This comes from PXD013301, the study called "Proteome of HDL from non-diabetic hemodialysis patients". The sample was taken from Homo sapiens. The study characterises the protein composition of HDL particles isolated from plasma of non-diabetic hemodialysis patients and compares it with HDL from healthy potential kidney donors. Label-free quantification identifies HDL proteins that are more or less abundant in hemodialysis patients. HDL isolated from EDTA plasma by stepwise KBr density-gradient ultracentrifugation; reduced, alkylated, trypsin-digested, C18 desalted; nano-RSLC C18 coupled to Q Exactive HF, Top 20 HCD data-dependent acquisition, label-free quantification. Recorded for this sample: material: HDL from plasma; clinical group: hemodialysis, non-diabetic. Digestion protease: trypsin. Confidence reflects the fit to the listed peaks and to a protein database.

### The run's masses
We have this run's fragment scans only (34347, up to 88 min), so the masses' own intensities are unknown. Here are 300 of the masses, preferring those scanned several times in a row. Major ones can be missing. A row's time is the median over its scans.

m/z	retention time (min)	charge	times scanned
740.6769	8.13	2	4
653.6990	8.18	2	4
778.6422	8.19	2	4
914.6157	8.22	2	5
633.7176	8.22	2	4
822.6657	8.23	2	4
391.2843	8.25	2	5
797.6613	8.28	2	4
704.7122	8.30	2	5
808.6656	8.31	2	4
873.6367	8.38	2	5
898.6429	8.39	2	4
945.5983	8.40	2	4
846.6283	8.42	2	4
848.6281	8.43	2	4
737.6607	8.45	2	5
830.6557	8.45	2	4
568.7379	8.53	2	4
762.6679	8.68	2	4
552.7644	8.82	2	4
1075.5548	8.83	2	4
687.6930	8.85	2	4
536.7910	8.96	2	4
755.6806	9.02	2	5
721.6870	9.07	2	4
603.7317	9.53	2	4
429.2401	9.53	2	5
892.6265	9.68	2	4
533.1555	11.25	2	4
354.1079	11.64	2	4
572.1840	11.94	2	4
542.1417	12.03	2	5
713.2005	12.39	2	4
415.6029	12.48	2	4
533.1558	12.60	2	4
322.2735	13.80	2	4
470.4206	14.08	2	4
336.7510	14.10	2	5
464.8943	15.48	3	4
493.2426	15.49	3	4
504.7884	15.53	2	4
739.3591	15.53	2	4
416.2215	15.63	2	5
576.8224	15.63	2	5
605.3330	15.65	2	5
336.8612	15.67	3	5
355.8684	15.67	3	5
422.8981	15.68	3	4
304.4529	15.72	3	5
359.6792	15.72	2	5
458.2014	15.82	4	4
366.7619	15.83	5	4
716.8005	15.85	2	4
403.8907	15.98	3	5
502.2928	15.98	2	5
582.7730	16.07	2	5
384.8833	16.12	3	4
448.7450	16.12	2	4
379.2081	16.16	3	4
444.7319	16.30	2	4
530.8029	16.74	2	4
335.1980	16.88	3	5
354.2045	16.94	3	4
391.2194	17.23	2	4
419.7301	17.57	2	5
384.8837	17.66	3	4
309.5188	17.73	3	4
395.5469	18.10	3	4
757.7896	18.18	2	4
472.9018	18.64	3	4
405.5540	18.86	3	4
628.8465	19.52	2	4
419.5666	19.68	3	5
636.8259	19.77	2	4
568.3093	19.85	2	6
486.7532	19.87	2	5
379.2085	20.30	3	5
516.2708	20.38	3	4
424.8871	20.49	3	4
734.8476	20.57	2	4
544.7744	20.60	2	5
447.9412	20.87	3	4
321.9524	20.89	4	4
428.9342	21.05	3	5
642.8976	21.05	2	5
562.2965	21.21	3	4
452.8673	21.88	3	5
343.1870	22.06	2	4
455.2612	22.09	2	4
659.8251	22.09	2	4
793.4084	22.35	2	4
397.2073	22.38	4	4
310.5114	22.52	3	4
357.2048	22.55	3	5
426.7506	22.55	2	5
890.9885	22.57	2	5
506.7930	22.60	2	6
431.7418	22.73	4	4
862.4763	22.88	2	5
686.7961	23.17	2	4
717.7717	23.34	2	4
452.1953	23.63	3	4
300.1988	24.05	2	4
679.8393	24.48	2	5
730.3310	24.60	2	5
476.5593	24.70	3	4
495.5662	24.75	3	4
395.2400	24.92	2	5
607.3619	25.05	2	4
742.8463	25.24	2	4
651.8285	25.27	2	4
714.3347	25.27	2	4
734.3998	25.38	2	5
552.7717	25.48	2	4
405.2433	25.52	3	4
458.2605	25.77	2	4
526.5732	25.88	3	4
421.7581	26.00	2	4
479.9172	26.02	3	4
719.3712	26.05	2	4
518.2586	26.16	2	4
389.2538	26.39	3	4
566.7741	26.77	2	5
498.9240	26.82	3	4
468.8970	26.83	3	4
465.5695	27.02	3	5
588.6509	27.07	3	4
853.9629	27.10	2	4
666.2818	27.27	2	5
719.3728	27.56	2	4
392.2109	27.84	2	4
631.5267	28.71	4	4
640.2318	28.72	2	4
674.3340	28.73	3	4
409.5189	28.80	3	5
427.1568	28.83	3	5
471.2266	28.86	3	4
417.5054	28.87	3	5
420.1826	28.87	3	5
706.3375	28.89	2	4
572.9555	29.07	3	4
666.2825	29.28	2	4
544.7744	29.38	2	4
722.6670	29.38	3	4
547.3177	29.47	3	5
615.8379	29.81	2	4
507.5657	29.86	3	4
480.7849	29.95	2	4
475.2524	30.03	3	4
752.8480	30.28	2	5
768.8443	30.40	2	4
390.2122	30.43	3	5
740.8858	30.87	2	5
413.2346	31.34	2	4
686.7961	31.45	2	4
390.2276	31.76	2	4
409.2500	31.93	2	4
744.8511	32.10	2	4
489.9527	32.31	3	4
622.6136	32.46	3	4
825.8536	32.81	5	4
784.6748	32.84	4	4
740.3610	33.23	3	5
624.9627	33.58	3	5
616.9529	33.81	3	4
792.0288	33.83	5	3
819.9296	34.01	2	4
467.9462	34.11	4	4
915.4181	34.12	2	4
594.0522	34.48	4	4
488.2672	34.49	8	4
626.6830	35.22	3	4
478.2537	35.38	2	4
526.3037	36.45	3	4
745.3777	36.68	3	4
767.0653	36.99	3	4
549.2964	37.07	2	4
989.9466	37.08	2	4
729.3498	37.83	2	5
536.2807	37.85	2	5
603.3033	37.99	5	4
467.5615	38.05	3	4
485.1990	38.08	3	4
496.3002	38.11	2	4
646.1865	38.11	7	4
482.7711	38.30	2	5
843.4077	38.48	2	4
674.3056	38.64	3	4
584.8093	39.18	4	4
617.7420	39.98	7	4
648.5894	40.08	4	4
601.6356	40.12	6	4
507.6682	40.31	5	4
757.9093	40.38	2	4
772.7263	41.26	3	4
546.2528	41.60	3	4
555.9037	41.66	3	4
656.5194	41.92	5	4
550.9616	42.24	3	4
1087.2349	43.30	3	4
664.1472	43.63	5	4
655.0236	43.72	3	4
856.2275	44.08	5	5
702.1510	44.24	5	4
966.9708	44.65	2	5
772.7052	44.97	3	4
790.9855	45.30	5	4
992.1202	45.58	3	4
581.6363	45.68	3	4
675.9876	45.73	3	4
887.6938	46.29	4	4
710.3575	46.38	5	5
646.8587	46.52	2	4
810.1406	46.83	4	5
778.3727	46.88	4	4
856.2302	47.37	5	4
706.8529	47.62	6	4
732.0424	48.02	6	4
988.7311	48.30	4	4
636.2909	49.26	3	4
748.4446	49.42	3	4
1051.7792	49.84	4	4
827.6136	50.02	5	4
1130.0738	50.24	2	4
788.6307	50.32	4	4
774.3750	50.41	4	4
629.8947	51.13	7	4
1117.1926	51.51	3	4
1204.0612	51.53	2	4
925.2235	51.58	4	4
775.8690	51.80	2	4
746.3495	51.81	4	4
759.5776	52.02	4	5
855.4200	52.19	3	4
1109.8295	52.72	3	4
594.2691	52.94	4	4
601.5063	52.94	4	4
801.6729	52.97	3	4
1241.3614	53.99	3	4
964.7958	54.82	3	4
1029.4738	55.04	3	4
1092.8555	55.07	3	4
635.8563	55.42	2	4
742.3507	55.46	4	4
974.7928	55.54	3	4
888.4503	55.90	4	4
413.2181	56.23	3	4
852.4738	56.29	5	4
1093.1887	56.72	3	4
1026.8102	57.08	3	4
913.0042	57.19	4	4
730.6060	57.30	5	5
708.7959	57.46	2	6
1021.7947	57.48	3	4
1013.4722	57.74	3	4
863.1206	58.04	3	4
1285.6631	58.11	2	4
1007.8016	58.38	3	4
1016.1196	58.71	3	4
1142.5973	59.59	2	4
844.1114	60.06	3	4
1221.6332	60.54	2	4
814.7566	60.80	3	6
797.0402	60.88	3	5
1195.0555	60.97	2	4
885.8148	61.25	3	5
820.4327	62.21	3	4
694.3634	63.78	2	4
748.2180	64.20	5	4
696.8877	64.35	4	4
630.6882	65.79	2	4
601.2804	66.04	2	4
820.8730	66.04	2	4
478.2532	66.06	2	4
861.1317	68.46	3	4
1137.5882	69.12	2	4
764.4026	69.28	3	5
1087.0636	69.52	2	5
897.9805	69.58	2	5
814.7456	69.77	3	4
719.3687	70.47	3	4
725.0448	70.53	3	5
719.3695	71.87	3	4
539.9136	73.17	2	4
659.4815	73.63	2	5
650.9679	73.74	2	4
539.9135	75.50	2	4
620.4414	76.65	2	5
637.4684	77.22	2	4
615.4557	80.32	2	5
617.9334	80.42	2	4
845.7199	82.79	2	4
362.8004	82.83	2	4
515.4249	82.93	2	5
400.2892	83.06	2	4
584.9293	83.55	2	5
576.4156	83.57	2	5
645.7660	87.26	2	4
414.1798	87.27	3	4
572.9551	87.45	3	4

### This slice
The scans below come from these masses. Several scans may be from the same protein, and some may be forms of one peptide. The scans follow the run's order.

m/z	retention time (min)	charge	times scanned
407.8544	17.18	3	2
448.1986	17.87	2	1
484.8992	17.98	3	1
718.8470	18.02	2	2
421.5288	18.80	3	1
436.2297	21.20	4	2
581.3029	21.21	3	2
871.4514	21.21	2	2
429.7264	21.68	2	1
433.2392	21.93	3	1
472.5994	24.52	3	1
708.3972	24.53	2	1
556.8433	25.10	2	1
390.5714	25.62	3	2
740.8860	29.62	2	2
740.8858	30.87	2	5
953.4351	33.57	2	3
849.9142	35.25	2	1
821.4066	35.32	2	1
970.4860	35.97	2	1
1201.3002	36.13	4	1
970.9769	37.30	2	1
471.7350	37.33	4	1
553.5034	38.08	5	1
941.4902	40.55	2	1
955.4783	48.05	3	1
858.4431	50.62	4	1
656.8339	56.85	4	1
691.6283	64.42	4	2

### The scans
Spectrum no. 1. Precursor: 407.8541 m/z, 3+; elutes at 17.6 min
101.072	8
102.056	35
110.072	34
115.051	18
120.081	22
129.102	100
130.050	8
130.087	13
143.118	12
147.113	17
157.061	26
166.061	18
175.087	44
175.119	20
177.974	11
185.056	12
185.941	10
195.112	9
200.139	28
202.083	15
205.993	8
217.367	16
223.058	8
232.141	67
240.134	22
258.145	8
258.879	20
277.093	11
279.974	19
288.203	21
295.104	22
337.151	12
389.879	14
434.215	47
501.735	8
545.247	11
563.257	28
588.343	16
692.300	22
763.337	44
Peptide matches:
- SNEKAEEW[Oxidation]GR (high, 90%)
Source protein: Serum amyloid A-4 protein (SAA4, P35542)
Ion assignments:
m/z 175.119: y1
m/z 232.141: y2
m/z 434.215: y3
m/z 563.257: y4
m/z 692.300: y5
m/z 763.337: y6
m/z 202.083: b2
m/z 545.247: y4-18
m/z 501.735: y8-18^2
m/z 185.056: b2-17
m/z 102.056: Imm-E

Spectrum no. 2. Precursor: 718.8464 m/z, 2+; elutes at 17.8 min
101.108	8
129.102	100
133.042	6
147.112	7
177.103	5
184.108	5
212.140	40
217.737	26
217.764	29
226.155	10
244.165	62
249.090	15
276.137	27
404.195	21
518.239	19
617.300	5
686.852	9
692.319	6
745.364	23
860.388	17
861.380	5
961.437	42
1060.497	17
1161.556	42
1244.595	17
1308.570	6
Peptide matches:
- KM[Oxidation]TVTDQVNC[Carbamidomethyl]PK (very high, 99%)
Source protein: Apolipoprotein D (APOD, P05090)
Ion assignments:
m/z 147.112: y1
m/z 244.165: y2
m/z 404.195: y3
m/z 518.239: y4
m/z 617.300: y5
m/z 745.364: y6
m/z 860.388: y7
m/z 961.437: y8
m/z 1060.497: y9
m/z 1161.556: y10
m/z 1308.570: y11
m/z 276.137: b2
m/z 692.319: b6
m/z 129.102: y1-18
m/z 226.155: y2-18
m/z 1244.595: y11-64
m/z 212.140: b2-64
m/z 101.108: a1
m/z 249.090: internal-M[Oxidation]T
m/z 133.042: Imm-C(cam)

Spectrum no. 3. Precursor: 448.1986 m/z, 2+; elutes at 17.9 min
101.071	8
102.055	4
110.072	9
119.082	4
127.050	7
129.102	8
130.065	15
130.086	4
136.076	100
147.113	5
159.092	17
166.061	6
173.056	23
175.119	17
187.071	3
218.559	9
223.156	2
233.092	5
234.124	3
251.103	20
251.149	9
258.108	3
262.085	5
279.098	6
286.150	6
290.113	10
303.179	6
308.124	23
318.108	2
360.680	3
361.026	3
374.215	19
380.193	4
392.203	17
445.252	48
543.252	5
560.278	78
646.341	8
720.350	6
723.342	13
Peptide matches:
- GN[Deamidated]YDAAQR (very high, 98%)
Source protein: Serum amyloid A-4 protein (SAA4, P35542)
Ion assignments:
m/z 175.119: y1
m/z 303.179: y2
m/z 374.215: y3
m/z 445.252: y4
m/z 560.278: y5
m/z 723.342: y6
m/z 173.056: b2
m/z 286.150: y2-17
m/z 543.252: y5-17
m/z 318.108: b3-18
m/z 308.124: a3
m/z 187.071: internal-DA
m/z 251.103: internal-N[Deamidated]Y-28
m/z 258.108: internal-DAA
m/z 279.098: internal-N[Deamidated]Y
m/z 101.071: Imm-Q
m/z 136.076: Imm-Y

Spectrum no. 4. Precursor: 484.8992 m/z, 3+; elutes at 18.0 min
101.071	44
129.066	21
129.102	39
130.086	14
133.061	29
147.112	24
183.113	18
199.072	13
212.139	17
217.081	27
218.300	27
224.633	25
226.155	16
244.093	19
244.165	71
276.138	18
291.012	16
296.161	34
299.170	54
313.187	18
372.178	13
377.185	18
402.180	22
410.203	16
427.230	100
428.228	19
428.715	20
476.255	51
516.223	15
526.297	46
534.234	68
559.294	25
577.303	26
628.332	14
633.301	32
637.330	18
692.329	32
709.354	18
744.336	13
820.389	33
Peptide matches: unassigned

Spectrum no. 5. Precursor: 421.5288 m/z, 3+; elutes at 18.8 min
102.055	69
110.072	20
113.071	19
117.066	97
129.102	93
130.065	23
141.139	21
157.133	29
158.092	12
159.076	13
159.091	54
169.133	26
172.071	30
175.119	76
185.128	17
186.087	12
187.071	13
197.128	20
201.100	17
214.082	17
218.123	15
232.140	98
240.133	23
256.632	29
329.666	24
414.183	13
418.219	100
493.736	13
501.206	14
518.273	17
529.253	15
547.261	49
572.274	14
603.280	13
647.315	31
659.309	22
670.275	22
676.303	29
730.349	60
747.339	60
Peptide matches:
- [Carbamidomethyl]-SNEKAEEWGR (moderate, 65%)
Source protein: Serum amyloid A-4 protein (SAA4, P35542), if the peptide is right
Ion assignments:
m/z 175.119: y1
m/z 232.140: y2
m/z 418.219: y3
m/z 547.261: y4
m/z 676.303: y5
m/z 747.339: y6
m/z 158.092: y1-17
m/z 201.100: y3-17^2
m/z 529.253: y4-18
m/z 493.736: y8-18^2
m/z 414.183: b7-18^2
m/z 117.066: a1
m/z 102.055: Imm-E
m/z 159.091: Imm-W

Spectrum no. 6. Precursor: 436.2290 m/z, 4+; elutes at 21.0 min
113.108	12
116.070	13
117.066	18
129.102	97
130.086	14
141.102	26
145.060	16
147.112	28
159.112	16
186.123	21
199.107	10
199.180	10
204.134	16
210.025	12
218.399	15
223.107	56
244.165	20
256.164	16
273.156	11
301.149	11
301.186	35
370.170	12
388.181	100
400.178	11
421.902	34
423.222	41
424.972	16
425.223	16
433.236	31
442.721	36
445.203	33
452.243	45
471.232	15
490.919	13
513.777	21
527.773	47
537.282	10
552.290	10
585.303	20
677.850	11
Peptide matches:
- SGKD[Carbamidomethyl]PDRFRPDGLPK (very low, 10%)
- SGKDPDRFRPD[Carbamidomethyl]GLPK (very low, 10%)
- SGKDPD[Carbamidomethyl]RFRPDGLPK (very low, 5%)
- SGK[Carbamidomethyl]DPDRFRPDGLPK (very low, 5%)
The peaks do not settle the modification site.
Source protein: Serum amyloid A-4 protein (SAA4, P35542), if the peptide is right
Ion assignments, taking the likeliest candidate:
m/z 147.112: y1
m/z 244.165: y2
m/z 433.236: y11^3
m/z 552.290: y14^3
m/z 145.060: b2
m/z 273.156: b3
m/z 445.203: b4
m/z 223.107: b4^2
m/z 129.102: y1-18
m/z 130.086: y1-17
m/z 117.066: a2

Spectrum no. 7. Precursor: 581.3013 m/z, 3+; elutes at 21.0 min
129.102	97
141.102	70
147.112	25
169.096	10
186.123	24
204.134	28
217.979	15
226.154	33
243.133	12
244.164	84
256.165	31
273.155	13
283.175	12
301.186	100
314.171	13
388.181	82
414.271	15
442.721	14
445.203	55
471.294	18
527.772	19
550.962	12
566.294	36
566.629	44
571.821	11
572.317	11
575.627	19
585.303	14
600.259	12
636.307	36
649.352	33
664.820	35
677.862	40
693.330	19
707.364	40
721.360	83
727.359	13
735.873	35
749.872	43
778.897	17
Peptide matches:
- SGKDPDRFRPDGLPK[Carbamidomethyl] (very low, 20%)
- SGKDPDRFRPD[Carbamidomethyl]GLPK (very low, 15%)
The peaks do not settle the modification site.
Source protein: Serum amyloid A-4 protein (SAA4, P35542), if the peptide is right
Ion assignments, taking the likeliest candidate:
m/z 204.134: y1
m/z 301.186: y2
m/z 414.271: y3
m/z 471.294: y4
m/z 571.821: y9^2
m/z 677.862: y11^2
m/z 273.155: b3
m/z 388.181: b4
m/z 600.259: b6
m/z 636.307: b11^2
m/z 664.820: b12^2
m/z 721.360: b13^2
m/z 186.123: y1-18
m/z 283.175: y2-18
m/z 575.627: precursor-17^3
m/z 572.317: y9^2 M+1

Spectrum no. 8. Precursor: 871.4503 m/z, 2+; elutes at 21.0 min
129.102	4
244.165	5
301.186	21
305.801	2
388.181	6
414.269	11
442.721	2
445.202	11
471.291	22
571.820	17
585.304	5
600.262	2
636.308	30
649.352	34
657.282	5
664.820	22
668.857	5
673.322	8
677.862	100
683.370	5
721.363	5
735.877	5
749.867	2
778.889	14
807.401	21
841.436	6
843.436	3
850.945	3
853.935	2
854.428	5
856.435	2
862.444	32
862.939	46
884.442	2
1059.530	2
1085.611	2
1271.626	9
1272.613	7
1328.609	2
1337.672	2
Peptide matches: unassigned

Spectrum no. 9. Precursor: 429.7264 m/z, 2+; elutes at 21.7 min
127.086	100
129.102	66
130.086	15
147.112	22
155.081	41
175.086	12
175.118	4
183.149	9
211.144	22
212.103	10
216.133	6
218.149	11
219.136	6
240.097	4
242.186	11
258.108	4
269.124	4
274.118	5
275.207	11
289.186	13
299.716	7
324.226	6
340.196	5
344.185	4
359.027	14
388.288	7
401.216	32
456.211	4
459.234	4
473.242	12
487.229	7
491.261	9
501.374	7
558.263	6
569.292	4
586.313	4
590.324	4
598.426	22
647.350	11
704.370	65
Peptide matches:
- GPGGVW[Oxidation]AAK (high, 90%)
Source protein: Serum amyloid A-4 protein (SAA4, P35542)
Ion assignments:
m/z 147.112: y1
m/z 218.149: y2
m/z 289.186: y3
m/z 491.261: y4
m/z 590.324: y5
m/z 647.350: y6
m/z 704.370: y7
m/z 401.216: y8^2
m/z 155.081: b2
m/z 212.103: b3
m/z 269.124: b4
m/z 129.102: y1-18
m/z 130.086: y1-17
m/z 127.086: a2
m/z 274.118: internal-W[Oxidation]A

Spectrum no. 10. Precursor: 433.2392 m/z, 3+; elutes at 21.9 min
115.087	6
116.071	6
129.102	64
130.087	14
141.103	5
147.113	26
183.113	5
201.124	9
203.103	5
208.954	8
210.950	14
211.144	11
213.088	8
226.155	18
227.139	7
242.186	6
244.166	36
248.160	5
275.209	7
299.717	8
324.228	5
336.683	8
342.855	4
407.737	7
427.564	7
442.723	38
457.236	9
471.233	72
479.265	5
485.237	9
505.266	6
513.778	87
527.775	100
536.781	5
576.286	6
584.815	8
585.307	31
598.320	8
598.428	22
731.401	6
Peptide matches:
- PDRFRPDGLPK (very high, 99%)
Source protein: Serum amyloid A-4 protein (SAA4, P35542)
Ion assignments:
m/z 147.113: y1
m/z 244.166: y2
m/z 213.088: b2
m/z 336.683: b5^2
m/z 442.723: b7^2
m/z 471.233: b8^2
m/z 527.775: b9^2
m/z 129.102: y1-18
m/z 130.087: y1-17
m/z 226.155: y2-18
m/z 227.139: y2-17
m/z 427.564: precursor-17^3
m/z 211.144: internal-LP

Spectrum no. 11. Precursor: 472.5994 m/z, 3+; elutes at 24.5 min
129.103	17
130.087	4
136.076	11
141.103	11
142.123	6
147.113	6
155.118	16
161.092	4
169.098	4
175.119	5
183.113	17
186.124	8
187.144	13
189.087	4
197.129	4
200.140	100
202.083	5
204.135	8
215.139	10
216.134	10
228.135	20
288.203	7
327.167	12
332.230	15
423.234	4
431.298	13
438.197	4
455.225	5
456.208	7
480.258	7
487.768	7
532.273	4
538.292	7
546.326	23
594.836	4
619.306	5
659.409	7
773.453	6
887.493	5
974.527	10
Peptide matches:
- NILTSNNIDVK[Carbamidomethyl]K (moderate, 75%)
Source protein: Apolipoprotein D (APOD, P05090), if the peptide is right
Ion assignments:
m/z 147.113: y1
m/z 332.230: y2
m/z 431.298: y3
m/z 546.326: y4
m/z 659.409: y5
m/z 773.453: y6
m/z 887.493: y7
m/z 974.527: y8
m/z 487.768: y8^2
m/z 538.292: y9^2
m/z 594.836: y10^2
m/z 228.135: b2
m/z 129.103: y1-18
m/z 130.087: y1-17
m/z 200.140: a2
m/z 161.092: internal-TS-28
m/z 187.144: internal-LT-28
m/z 189.087: internal-TS
m/z 197.129: internal-LT-18
m/z 202.083: internal-SN
m/z 215.139: internal-LT

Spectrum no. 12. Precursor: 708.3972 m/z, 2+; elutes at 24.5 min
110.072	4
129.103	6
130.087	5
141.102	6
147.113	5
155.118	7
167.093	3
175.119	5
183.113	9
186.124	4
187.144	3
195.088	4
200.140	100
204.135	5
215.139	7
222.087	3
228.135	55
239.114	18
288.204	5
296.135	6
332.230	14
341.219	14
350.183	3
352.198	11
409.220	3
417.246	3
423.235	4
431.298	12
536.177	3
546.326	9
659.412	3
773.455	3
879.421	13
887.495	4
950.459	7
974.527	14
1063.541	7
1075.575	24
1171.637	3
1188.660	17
Peptide matches:
- NILTSNNIDVK[Carbamidomethyl]K (moderate, 75%)
Source protein: Apolipoprotein D (APOD, P05090), if the peptide is right
Ion assignments:
m/z 147.113: y1
m/z 332.230: y2
m/z 431.298: y3
m/z 546.326: y4
m/z 659.412: y5
m/z 773.455: y6
m/z 887.495: y7
m/z 974.527: y8
m/z 1075.575: y9
m/z 1188.660: y10
m/z 228.135: b2
m/z 341.219: b3
m/z 129.103: y1-18
m/z 130.087: y1-17
m/z 1171.637: y10-17
m/z 200.140: a2
m/z 187.144: internal-LT-28
m/z 215.139: internal-LT

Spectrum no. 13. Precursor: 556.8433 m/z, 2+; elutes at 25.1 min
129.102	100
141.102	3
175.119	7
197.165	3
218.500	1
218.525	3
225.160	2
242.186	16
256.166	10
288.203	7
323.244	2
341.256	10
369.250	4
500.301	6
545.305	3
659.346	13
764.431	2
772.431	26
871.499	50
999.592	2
Peptide matches:
- IKVLNQELR (very high, 99%)
Source protein: Apolipoprotein D (APOD, P05090)
Ion assignments:
m/z 175.119: y1
m/z 288.203: y2
m/z 545.305: y4
m/z 659.346: y5
m/z 772.431: y6
m/z 871.499: y7
m/z 999.592: y8
m/z 500.301: y8^2
m/z 242.186: b2
m/z 341.256: b3
m/z 225.160: b2-17
m/z 323.244: b3-18

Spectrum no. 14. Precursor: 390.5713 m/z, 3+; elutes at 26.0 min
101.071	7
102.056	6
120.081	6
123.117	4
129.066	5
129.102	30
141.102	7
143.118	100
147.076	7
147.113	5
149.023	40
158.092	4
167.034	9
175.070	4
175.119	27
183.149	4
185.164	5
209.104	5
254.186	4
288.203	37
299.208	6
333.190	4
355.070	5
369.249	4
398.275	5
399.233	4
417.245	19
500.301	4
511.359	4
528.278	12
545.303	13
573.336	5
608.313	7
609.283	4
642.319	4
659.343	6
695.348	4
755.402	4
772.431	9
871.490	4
Relative to scan 13, this peptide measures about 57.02 Da heavier. The peaks in common include that scan's y1, y2, y4, y5, y6, y7 and y8^2. Shifted by that mass: that scan's b2 to 299.208, b3 to 398.275.
Peptide matches:
- [Carbamidomethyl]-IKVLNQELR (high, 85%)
Source protein: Apolipoprotein D (APOD, P05090)
Ion assignments:
m/z 175.119: y1
m/z 288.203: y2
m/z 417.245: y3
m/z 545.303: y4
m/z 659.343: y5
m/z 772.431: y6
m/z 871.490: y7
m/z 500.301: y8^2
m/z 299.208: b2
m/z 398.275: b3
m/z 511.359: b4
m/z 158.092: y1-17
m/z 399.233: y3-18
m/z 528.278: y4-17
m/z 642.319: y5-17
m/z 755.402: y6-17
m/z 141.102: b2-18^2
m/z 143.118: a1
m/z 101.071: Imm-Q
m/z 102.056: Imm-E

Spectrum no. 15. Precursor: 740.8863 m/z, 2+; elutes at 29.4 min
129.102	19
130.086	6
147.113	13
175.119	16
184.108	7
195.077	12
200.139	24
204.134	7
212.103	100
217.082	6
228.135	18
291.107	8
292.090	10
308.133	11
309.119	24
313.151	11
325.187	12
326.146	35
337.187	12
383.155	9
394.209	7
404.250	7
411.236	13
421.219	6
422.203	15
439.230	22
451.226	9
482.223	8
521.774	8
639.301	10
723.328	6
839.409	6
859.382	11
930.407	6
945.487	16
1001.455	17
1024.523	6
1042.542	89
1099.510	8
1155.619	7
Peptide matches:
- NPNLPPE[Carbamidomethyl]TVDSLK (very low, 15%)
- NPNLPPETVD[Carbamidomethyl]SLK (very low, 10%)
The peaks do not settle the modification site.
Source protein: Apolipoprotein D (APOD, P05090), if the peptide is right
Ion assignments, taking the likeliest candidate:
m/z 147.113: y1
m/z 945.487: y8
m/z 1042.542: y9
m/z 521.774: y9^2
m/z 1155.619: y10
m/z 212.103: b2
m/z 326.146: b3
m/z 439.230: b4
m/z 129.102: y1-18
m/z 130.086: y1-17
m/z 1024.523: y9-18
m/z 195.077: b2-17
m/z 308.133: b3-18
m/z 309.119: b3-17
m/z 421.219: b4-18
m/z 422.203: b4-17
m/z 184.108: a2
m/z 411.236: a4
m/z 200.139: internal-NL-28
m/z 228.135: internal-NL
m/z 325.187: internal-PNL
m/z 482.223: internal-PPE[Carbamidomethyl]T

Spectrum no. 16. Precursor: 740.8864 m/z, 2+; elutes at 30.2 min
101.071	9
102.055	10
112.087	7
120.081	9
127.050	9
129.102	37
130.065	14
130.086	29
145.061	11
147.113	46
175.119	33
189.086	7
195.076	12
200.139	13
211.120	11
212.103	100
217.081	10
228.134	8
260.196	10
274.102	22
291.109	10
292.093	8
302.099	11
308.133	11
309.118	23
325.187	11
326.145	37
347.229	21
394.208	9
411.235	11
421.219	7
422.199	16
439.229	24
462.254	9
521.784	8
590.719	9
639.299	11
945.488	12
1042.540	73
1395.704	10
Peptide matches:
- NPNLPPE[Carbamidomethyl]TVDSLK (moderate, 70%)
Source protein: Apolipoprotein D (APOD, P05090), if the peptide is right
Ion assignments:
m/z 147.113: y1
m/z 260.196: y2
m/z 347.229: y3
m/z 462.254: y4
m/z 945.488: y8
m/z 1042.540: y9
m/z 212.103: b2
m/z 326.145: b3
m/z 439.229: b4
m/z 129.102: y1-18
m/z 130.086: y1-17
m/z 195.076: b2-17
m/z 308.133: b3-18
m/z 309.118: b3-17
m/z 421.219: b4-18
m/z 422.199: b4-17
m/z 411.235: a4
m/z 200.139: internal-NL-28
m/z 228.134: internal-NL
m/z 325.187: internal-PNL

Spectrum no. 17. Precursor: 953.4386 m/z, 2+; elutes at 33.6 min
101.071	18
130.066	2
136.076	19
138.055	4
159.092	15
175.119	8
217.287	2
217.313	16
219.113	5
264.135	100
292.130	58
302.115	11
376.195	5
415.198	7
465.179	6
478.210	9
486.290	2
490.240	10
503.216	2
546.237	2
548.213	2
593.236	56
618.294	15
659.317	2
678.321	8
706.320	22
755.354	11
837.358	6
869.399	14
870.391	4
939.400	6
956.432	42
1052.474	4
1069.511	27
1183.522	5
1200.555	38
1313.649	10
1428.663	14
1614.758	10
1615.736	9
Peptide matches:
- [Carbamidomethyl]-AYWDIMISNHQNSNR (moderate, 75%)
Source protein: Serum amyloid A-4 protein (SAA4, P35542), if the peptide is right
Ion assignments:
m/z 175.119: y1
m/z 376.195: y3
m/z 490.240: y4
m/z 618.294: y5
m/z 755.354: y6
m/z 869.399: y7
m/z 956.432: y8
m/z 1069.511: y9
m/z 1200.555: y10
m/z 1313.649: y11
m/z 1428.663: y12
m/z 1614.758: y13
m/z 292.130: b2
m/z 478.210: b3
m/z 593.236: b4
m/z 706.320: b5
m/z 837.358: b6
m/z 939.400: y8-17
m/z 1183.522: y10-17
m/z 101.071: a1
m/z 264.135: a2
m/z 678.321: a5
m/z 302.115: internal-WD
m/z 415.198: internal-WDI
m/z 465.179: internal-YWD
m/z 546.237: internal-WDIM
m/z 136.076: Imm-Y
m/z 159.092: Imm-W

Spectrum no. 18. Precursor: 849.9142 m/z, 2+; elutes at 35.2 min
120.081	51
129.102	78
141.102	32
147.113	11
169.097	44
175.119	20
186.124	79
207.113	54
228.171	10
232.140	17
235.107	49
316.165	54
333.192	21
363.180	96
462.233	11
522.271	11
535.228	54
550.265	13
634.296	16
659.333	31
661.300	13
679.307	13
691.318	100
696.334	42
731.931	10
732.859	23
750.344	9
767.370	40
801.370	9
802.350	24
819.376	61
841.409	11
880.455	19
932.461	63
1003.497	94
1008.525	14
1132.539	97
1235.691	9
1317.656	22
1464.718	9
Peptide matches:
- SFFK[Carbamidomethyl]EALQGVGDMGR (high, 90%)
Source protein: Serum amyloid A-4 protein (SAA4, P35542)
Ion assignments:
m/z 175.119: y1
m/z 232.140: y2
m/z 363.180: y3
m/z 535.228: y5
m/z 634.296: y6
m/z 691.318: y7
m/z 819.376: y8
m/z 932.461: y9
m/z 1003.497: y10
m/z 1132.539: y11
m/z 1317.656: y12
m/z 659.333: y12^2
m/z 1464.718: y13
m/z 732.859: y13^2
m/z 235.107: b2
m/z 696.334: b5
m/z 767.370: b6
m/z 880.455: b7
m/z 801.370: y8-18
m/z 802.350: y8-17
m/z 550.265: b4-17
m/z 679.307: b5-17
m/z 750.344: b6-17
m/z 207.113: a2
m/z 841.409: precursor-17^2
m/z 333.192: internal-FK[Carbamidomethyl]
m/z 462.233: internal-FK[Carbamidomethyl]E
m/z 120.081: Imm-F

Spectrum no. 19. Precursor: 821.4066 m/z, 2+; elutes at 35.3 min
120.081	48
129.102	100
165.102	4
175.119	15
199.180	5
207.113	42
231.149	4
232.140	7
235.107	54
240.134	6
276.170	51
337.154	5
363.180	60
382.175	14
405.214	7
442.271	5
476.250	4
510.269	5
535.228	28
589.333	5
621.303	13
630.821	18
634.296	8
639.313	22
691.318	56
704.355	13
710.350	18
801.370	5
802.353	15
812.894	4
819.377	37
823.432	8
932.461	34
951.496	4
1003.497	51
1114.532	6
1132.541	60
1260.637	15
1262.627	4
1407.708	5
Relative to scan 18, the neutral mass is about 57.02 Da lighter. The peaks in common include that scan's y3, y5, y6, y7, y8, y9, y10 and y11. Moved by the same mass, divided by the ion's charge: scan 18's b5 to 639.313, b6 to 710.350, b7 to 823.432, y12 to 1260.637, y12^2 to 630.821.
Peptide matches:
- SFFKEALQGVGDMGR (very high, 99%)
Source protein: Serum amyloid A-4 protein (SAA4, P35542)
Ion assignments:
m/z 175.119: y1
m/z 232.140: y2
m/z 363.180: y3
m/z 535.228: y5
m/z 634.296: y6
m/z 691.318: y7
m/z 819.377: y8
m/z 932.461: y9
m/z 1003.497: y10
m/z 1132.541: y11
m/z 1260.637: y12
m/z 630.821: y12^2
m/z 1407.708: y13
m/z 704.355: y13^2
m/z 235.107: b2
m/z 382.175: b3
m/z 510.269: b4
m/z 639.313: b5
m/z 710.350: b6
m/z 823.432: b7
m/z 951.496: b8
m/z 476.250: b8^2
m/z 337.154: y7-18^2
m/z 801.370: y8-18
m/z 802.353: y8-17
m/z 1114.532: y11-18
m/z 621.303: b5-18
m/z 207.113: a2
m/z 812.894: precursor-17^2
m/z 276.170: internal-FK
m/z 405.214: internal-FKE
m/z 120.081: Imm-F

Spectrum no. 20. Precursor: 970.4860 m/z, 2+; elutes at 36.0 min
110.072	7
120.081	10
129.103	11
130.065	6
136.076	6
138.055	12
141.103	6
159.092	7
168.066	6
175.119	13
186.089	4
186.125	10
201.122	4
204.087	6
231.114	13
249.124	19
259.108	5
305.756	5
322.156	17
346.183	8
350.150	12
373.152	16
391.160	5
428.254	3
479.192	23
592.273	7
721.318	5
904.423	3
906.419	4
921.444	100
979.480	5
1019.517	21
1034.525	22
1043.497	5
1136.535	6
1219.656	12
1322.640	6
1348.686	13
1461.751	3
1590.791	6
Peptide matches:
- WYEIEK[Carbamidomethyl]IPTTFENGR (high, 90%)
Source protein: Apolipoprotein D (APOD, P05090)
Ion assignments:
m/z 175.119: y1
m/z 346.183: y3
m/z 921.444: y8
m/z 1034.525: y9
m/z 1219.656: y10
m/z 1348.686: y11
m/z 1461.751: y12
m/z 1590.791: y13
m/z 350.150: b2
m/z 479.192: b3
m/z 592.273: b4
m/z 721.318: b5
m/z 1019.517: b7
m/z 904.423: y8-17
m/z 322.156: a2
m/z 231.114: internal-TF-18
m/z 249.124: internal-TF
m/z 373.152: internal-FEN-18
m/z 391.160: internal-FEN
m/z 120.081: Imm-F
m/z 136.076: Imm-Y
m/z 159.092: Imm-W

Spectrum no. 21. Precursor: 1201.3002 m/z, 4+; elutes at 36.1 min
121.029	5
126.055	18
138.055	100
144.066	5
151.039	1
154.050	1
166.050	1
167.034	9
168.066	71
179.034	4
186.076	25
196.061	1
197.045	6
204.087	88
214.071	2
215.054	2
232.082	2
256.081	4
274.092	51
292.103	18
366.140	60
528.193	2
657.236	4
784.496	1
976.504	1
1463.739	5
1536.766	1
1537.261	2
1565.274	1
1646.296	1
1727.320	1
Peptide matches: unidentified

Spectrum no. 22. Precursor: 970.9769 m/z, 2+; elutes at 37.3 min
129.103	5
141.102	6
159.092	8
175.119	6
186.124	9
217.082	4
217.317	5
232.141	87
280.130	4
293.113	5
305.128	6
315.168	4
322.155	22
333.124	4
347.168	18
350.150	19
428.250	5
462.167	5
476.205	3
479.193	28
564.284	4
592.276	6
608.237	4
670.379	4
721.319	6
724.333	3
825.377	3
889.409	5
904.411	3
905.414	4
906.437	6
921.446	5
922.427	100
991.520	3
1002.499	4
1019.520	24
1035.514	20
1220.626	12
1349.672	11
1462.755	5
Compared with scan 20, this peptide measures about 0.98 Da heavier. The peaks in common include that scan's b2, b3, b4, b5, y1 and y8. Shifted by that mass: scan 20's y10 to 1220.626, y11 to 1349.672, y12 to 1462.755.
Peptide matches:
- WYEIEK[Carboxymethyl]IPTTFENGR (moderate, 75%)
Source protein: Apolipoprotein D (APOD, P05090), if the peptide is right
Ion assignments:
m/z 175.119: y1
m/z 232.141: y2
m/z 921.446: y8
m/z 1220.626: y10
m/z 1349.672: y11
m/z 1462.755: y12
m/z 350.150: b2
m/z 479.193: b3
m/z 592.276: b4
m/z 721.319: b5
m/z 904.411: y8-17
m/z 889.409: b6-18
m/z 1002.499: b7-18
m/z 322.155: a2
m/z 564.284: a4
m/z 293.113: internal-YE
m/z 159.092: Imm-W
m/z 905.414: y8-17 M+1

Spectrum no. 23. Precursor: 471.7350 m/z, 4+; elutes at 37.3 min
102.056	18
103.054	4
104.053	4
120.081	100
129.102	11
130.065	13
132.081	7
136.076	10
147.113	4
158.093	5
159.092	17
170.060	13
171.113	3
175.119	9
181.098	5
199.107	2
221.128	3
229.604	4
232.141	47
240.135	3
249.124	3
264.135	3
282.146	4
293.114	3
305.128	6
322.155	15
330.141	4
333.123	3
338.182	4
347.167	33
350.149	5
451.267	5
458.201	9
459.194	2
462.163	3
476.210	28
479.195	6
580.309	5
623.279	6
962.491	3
Against scan 20, this peptide measures about 56.05 Da lighter. Shared peaks include scan 20's b2, b3 and y1.
Peptide matches:
- WYEIEKIPTTFEN[Deamidated]GR (very high, 99%)
Source protein: Apolipoprotein D (APOD, P05090)
Ion assignments:
m/z 175.119: y1
m/z 232.141: y2
m/z 347.167: y3
m/z 476.210: y4
m/z 623.279: y5
m/z 350.149: b2
m/z 479.195: b3
m/z 962.491: b7
m/z 158.093: y1-17
m/z 330.141: y3-17
m/z 458.201: y4-18
m/z 229.604: y4-18^2
m/z 322.155: a2
m/z 171.113: internal-PT-28
m/z 181.098: internal-PT-18
m/z 199.107: internal-PT
m/z 221.128: internal-TF-28
m/z 249.124: internal-TF
m/z 293.114: internal-YE
m/z 102.056: Imm-E
m/z 120.081: Imm-F
m/z 136.076: Imm-Y
m/z 159.092: Imm-W

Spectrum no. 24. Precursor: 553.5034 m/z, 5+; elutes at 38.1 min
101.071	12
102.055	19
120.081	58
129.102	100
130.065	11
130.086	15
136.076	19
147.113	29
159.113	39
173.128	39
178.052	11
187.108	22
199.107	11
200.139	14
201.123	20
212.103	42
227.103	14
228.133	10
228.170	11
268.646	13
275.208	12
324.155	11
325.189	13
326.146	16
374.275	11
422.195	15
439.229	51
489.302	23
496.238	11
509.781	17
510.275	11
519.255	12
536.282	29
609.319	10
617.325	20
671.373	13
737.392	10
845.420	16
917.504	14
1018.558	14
Peptide matches:
- NPNLPPETVDSLKNILTSNNIDVKK (high, 90%)
Source protein: Apolipoprotein D (APOD, P05090)
Ion assignments:
m/z 147.113: y1
m/z 275.208: y2
m/z 374.275: y3
m/z 489.302: y4
m/z 917.504: y8
m/z 1018.558: y9
m/z 509.781: y9^2
m/z 212.103: b2
m/z 326.146: b3
m/z 439.229: b4
m/z 536.282: b5
m/z 129.102: y1-18
m/z 130.086: y1-17
m/z 671.373: y12-17^2
m/z 519.255: b5-17
m/z 845.420: b8-18
m/z 324.155: internal-PPE
m/z 325.189: internal-PNL
m/z 102.055: Imm-E

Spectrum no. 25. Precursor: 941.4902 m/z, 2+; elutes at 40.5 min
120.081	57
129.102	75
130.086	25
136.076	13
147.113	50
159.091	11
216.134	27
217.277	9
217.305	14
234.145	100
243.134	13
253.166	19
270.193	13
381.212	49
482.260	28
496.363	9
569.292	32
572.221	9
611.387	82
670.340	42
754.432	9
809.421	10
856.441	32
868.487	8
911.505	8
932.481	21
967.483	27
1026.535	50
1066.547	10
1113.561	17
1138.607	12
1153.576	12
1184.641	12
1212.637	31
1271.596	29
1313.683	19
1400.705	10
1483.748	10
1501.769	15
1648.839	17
Peptide matches:
- [Carbamidomethyl]-GELLEAIKRDFGSFDK (very low, 30%)
- EQIKSLNNQFASFIDK (very low, 15%)
The fragments do not clearly separate these candidates.
Source protein: Superoxide dismutase [Mn], mitochondrial (SOD2, P04179), if the peptide is right
Ion assignments, taking the likeliest candidate:
m/z 147.113: y1
m/z 1212.637: y10
m/z 670.340: b6
m/z 911.505: b8
m/z 129.102: y1-18
m/z 130.086: y1-17
m/z 932.481: precursor-18^2
m/z 120.081: Imm-F

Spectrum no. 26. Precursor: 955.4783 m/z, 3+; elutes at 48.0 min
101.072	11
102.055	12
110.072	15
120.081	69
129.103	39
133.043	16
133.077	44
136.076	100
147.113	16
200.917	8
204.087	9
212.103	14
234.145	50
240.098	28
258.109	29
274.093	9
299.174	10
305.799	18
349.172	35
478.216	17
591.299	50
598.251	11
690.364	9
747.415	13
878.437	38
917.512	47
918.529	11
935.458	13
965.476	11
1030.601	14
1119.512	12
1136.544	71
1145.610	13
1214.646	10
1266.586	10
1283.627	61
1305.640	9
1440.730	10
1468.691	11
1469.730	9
Peptide matches:
- SRVYLQGLIDC[Carbamidomethyl]YLFGNSSTVLEDSK (very high, 99%)
Source protein: Serum amyloid A-4 protein (SAA4, P35542)
Ion assignments:
m/z 147.113: y1
m/z 234.145: y2
m/z 349.172: y3
m/z 478.216: y4
m/z 591.299: y5
m/z 690.364: y6
m/z 878.437: y8
m/z 965.476: y9
m/z 1136.544: y11
m/z 1283.627: y12
m/z 747.415: b6
m/z 917.512: b8
m/z 1030.601: b9
m/z 1305.640: b11
m/z 129.103: y1-18
m/z 1119.512: y11-17
m/z 1266.586: y12-17
m/z 299.174: internal-LQG
m/z 101.072: Imm-Q
m/z 102.055: Imm-E
m/z 120.081: Imm-F
m/z 133.043: Imm-C(cam)
m/z 136.076: Imm-Y

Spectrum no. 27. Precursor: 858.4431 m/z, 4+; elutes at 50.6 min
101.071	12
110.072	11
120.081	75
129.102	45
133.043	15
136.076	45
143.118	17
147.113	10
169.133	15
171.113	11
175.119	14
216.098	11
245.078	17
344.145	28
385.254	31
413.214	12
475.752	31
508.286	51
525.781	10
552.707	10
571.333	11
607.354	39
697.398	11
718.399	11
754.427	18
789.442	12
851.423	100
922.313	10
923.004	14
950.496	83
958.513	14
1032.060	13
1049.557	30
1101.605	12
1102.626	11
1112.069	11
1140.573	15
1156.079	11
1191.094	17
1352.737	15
Peptide matches:
- HGTLVVEDVVASC[Carbamidomethyl]FAAVADHHLAQLAFWPLR isolated at M+1 (very high, 99%)
Source protein: Indian hedgehog protein (IHH, Q14623)
Ion assignments:
m/z 175.119: y1
m/z 385.254: y3
m/z 571.333: y4
m/z 718.399: y5
m/z 789.442: y6
m/z 1101.605: y9
m/z 923.004: y16^2
m/z 958.513: y17^2
m/z 1032.060: y18^2
m/z 1112.069: y19^2
m/z 1191.094: y21^2
m/z 508.286: b5
m/z 607.354: b6
m/z 851.423: b8
m/z 950.496: b9
m/z 475.752: b9^2
m/z 1049.557: b10
m/z 1156.079: b22-18^2
m/z 143.118: internal-VA-28
m/z 171.113: internal-VA
m/z 245.078: internal-ED
m/z 344.145: internal-VED
m/z 101.071: Imm-Q
m/z 110.072: Imm-H
m/z 120.081: Imm-F
m/z 133.043: Imm-C(cam)

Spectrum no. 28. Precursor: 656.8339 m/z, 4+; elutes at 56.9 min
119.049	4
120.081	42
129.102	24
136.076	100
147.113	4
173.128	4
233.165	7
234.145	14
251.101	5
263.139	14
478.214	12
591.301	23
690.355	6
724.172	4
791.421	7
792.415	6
Peptide matches:
- VYLQGLIDC[Carbamidomethyl]YLFGNSSTVLEDSK isolated at M+3 (high, 85%)
Source protein: Serum amyloid A-4 protein (SAA4, P35542)
Ion assignments:
m/z 147.113: y1
m/z 234.145: y2
m/z 478.214: y4
m/z 591.301: y5
m/z 690.355: y6
m/z 791.421: y7
m/z 263.139: b2
m/z 129.102: y1-18
m/z 120.081: Imm-F
m/z 136.076: Imm-Y

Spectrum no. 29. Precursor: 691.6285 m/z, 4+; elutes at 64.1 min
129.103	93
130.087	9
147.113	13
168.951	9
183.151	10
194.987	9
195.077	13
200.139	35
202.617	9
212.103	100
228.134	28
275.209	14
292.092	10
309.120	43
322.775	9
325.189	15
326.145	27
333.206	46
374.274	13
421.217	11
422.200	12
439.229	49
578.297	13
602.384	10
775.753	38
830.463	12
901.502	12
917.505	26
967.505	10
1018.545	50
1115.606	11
Same neutral mass as scan 24, at another charge, but 26 min later. Recurring here: that scan's b2, b3, b4, y1, y2, y3, y8 and y9.
Peptide matches:
- NPNLPPETVDSLKNILTSNNIDVKK (high, 90%)
Source protein: Apolipoprotein D (APOD, P05090)
Ion assignments:
m/z 147.113: y1
m/z 275.209: y2
m/z 374.274: y3
m/z 602.384: y5
m/z 830.463: y7
m/z 917.505: y8
m/z 1018.545: y9
m/z 901.502: y16^2
m/z 775.753: y21^3
m/z 212.103: b2
m/z 326.145: b3
m/z 439.229: b4
m/z 967.505: b18^2
m/z 129.103: y1-18
m/z 130.087: y1-17
m/z 195.077: b2-17
m/z 309.120: b3-17
m/z 421.217: b4-18
m/z 422.200: b4-17
m/z 200.139: internal-NL-28
m/z 228.134: internal-NL
m/z 325.189: internal-PNL

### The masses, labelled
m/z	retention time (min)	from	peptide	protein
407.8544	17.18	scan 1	SNEKAEEW[Oxidation]GR	SAA4
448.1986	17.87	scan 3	GN[Deamidated]YDAAQR	SAA4
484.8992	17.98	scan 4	unknown	-
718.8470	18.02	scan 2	KM[Oxidation]TVTDQVNC[Carbamidomethyl]PK	APOD
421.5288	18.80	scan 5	[Carbamidomethyl]-SNEKAEEWGR (uncertain)	SAA4, if the peptide is right
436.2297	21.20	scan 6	SGKD[Carbamidomethyl]PDRFRPDGLPK (only a guess)	SAA4, if the peptide is right
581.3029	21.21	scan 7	SGKDPDRFRPDGLPK[Carbamidomethyl] (only a guess)	SAA4, if the peptide is right
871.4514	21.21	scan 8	unknown	-
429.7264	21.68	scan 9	GPGGVW[Oxidation]AAK	SAA4
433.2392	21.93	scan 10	PDRFRPDGLPK	SAA4
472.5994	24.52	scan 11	NILTSNNIDVK[Carbamidomethyl]K (uncertain)	APOD, if the peptide is right
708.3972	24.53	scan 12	NILTSNNIDVK[Carbamidomethyl]K (uncertain)	APOD, if the peptide is right
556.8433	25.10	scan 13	IKVLNQELR	APOD
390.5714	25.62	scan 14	[Carbamidomethyl]-IKVLNQELR	APOD
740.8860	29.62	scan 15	NPNLPPE[Carbamidomethyl]TVDSLK (only a guess)	APOD, if the peptide is right
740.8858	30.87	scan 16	NPNLPPE[Carbamidomethyl]TVDSLK (uncertain)	APOD, if the peptide is right
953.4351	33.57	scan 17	[Carbamidomethyl]-AYWDIMISNHQNSNR (uncertain)	SAA4, if the peptide is right
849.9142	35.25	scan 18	SFFK[Carbamidomethyl]EALQGVGDMGR	SAA4
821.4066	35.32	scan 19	SFFKEALQGVGDMGR	SAA4
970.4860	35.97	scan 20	WYEIEK[Carbamidomethyl]IPTTFENGR	APOD
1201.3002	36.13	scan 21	unknown	-
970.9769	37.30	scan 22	WYEIEK[Carboxymethyl]IPTTFENGR (uncertain)	APOD, if the peptide is right
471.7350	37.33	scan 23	WYEIEKIPTTFEN[Deamidated]GR	APOD
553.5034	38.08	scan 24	NPNLPPETVDSLKNILTSNNIDVKK	APOD
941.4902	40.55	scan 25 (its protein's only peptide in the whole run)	[Carbamidomethyl]-GELLEAIKRDFGSFDK (only a guess)	SOD2, if the peptide is right (rests on one peptide)
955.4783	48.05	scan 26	SRVYLQGLIDC[Carbamidomethyl]YLFGNSSTVLEDSK	SAA4
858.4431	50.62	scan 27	HGTLVVEDVVASC[Carbamidomethyl]FAAVADHHLAQLAFWPLR isolated at M+1	IHH
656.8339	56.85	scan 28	VYLQGLIDC[Carbamidomethyl]YLFGNSSTVLEDSK isolated at M+3	SAA4
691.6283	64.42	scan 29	NPNLPPETVDSLKNILTSNNIDVKK	APOD

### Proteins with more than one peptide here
- Scans 1, 3, 9, 10, 18, 19, 26 and 28: 7 peptides of Serum amyloid A-4 protein (SAA4, P35542). These scans cover residues 23-37, 58-74, 79-113 and 118-128 of its 130 residues. Scans 5, 6, 7 and 17 may belong here too.
- Scans 2, 13, 14, 20, 23, 24 and 29: 4 peptides of Apolipoprotein D (APOD, P05090). These scans cover residues 46-60, 74-82 and 152-187 of its 189 residues. Scans 11, 12, 15, 16 and 22 may belong here too.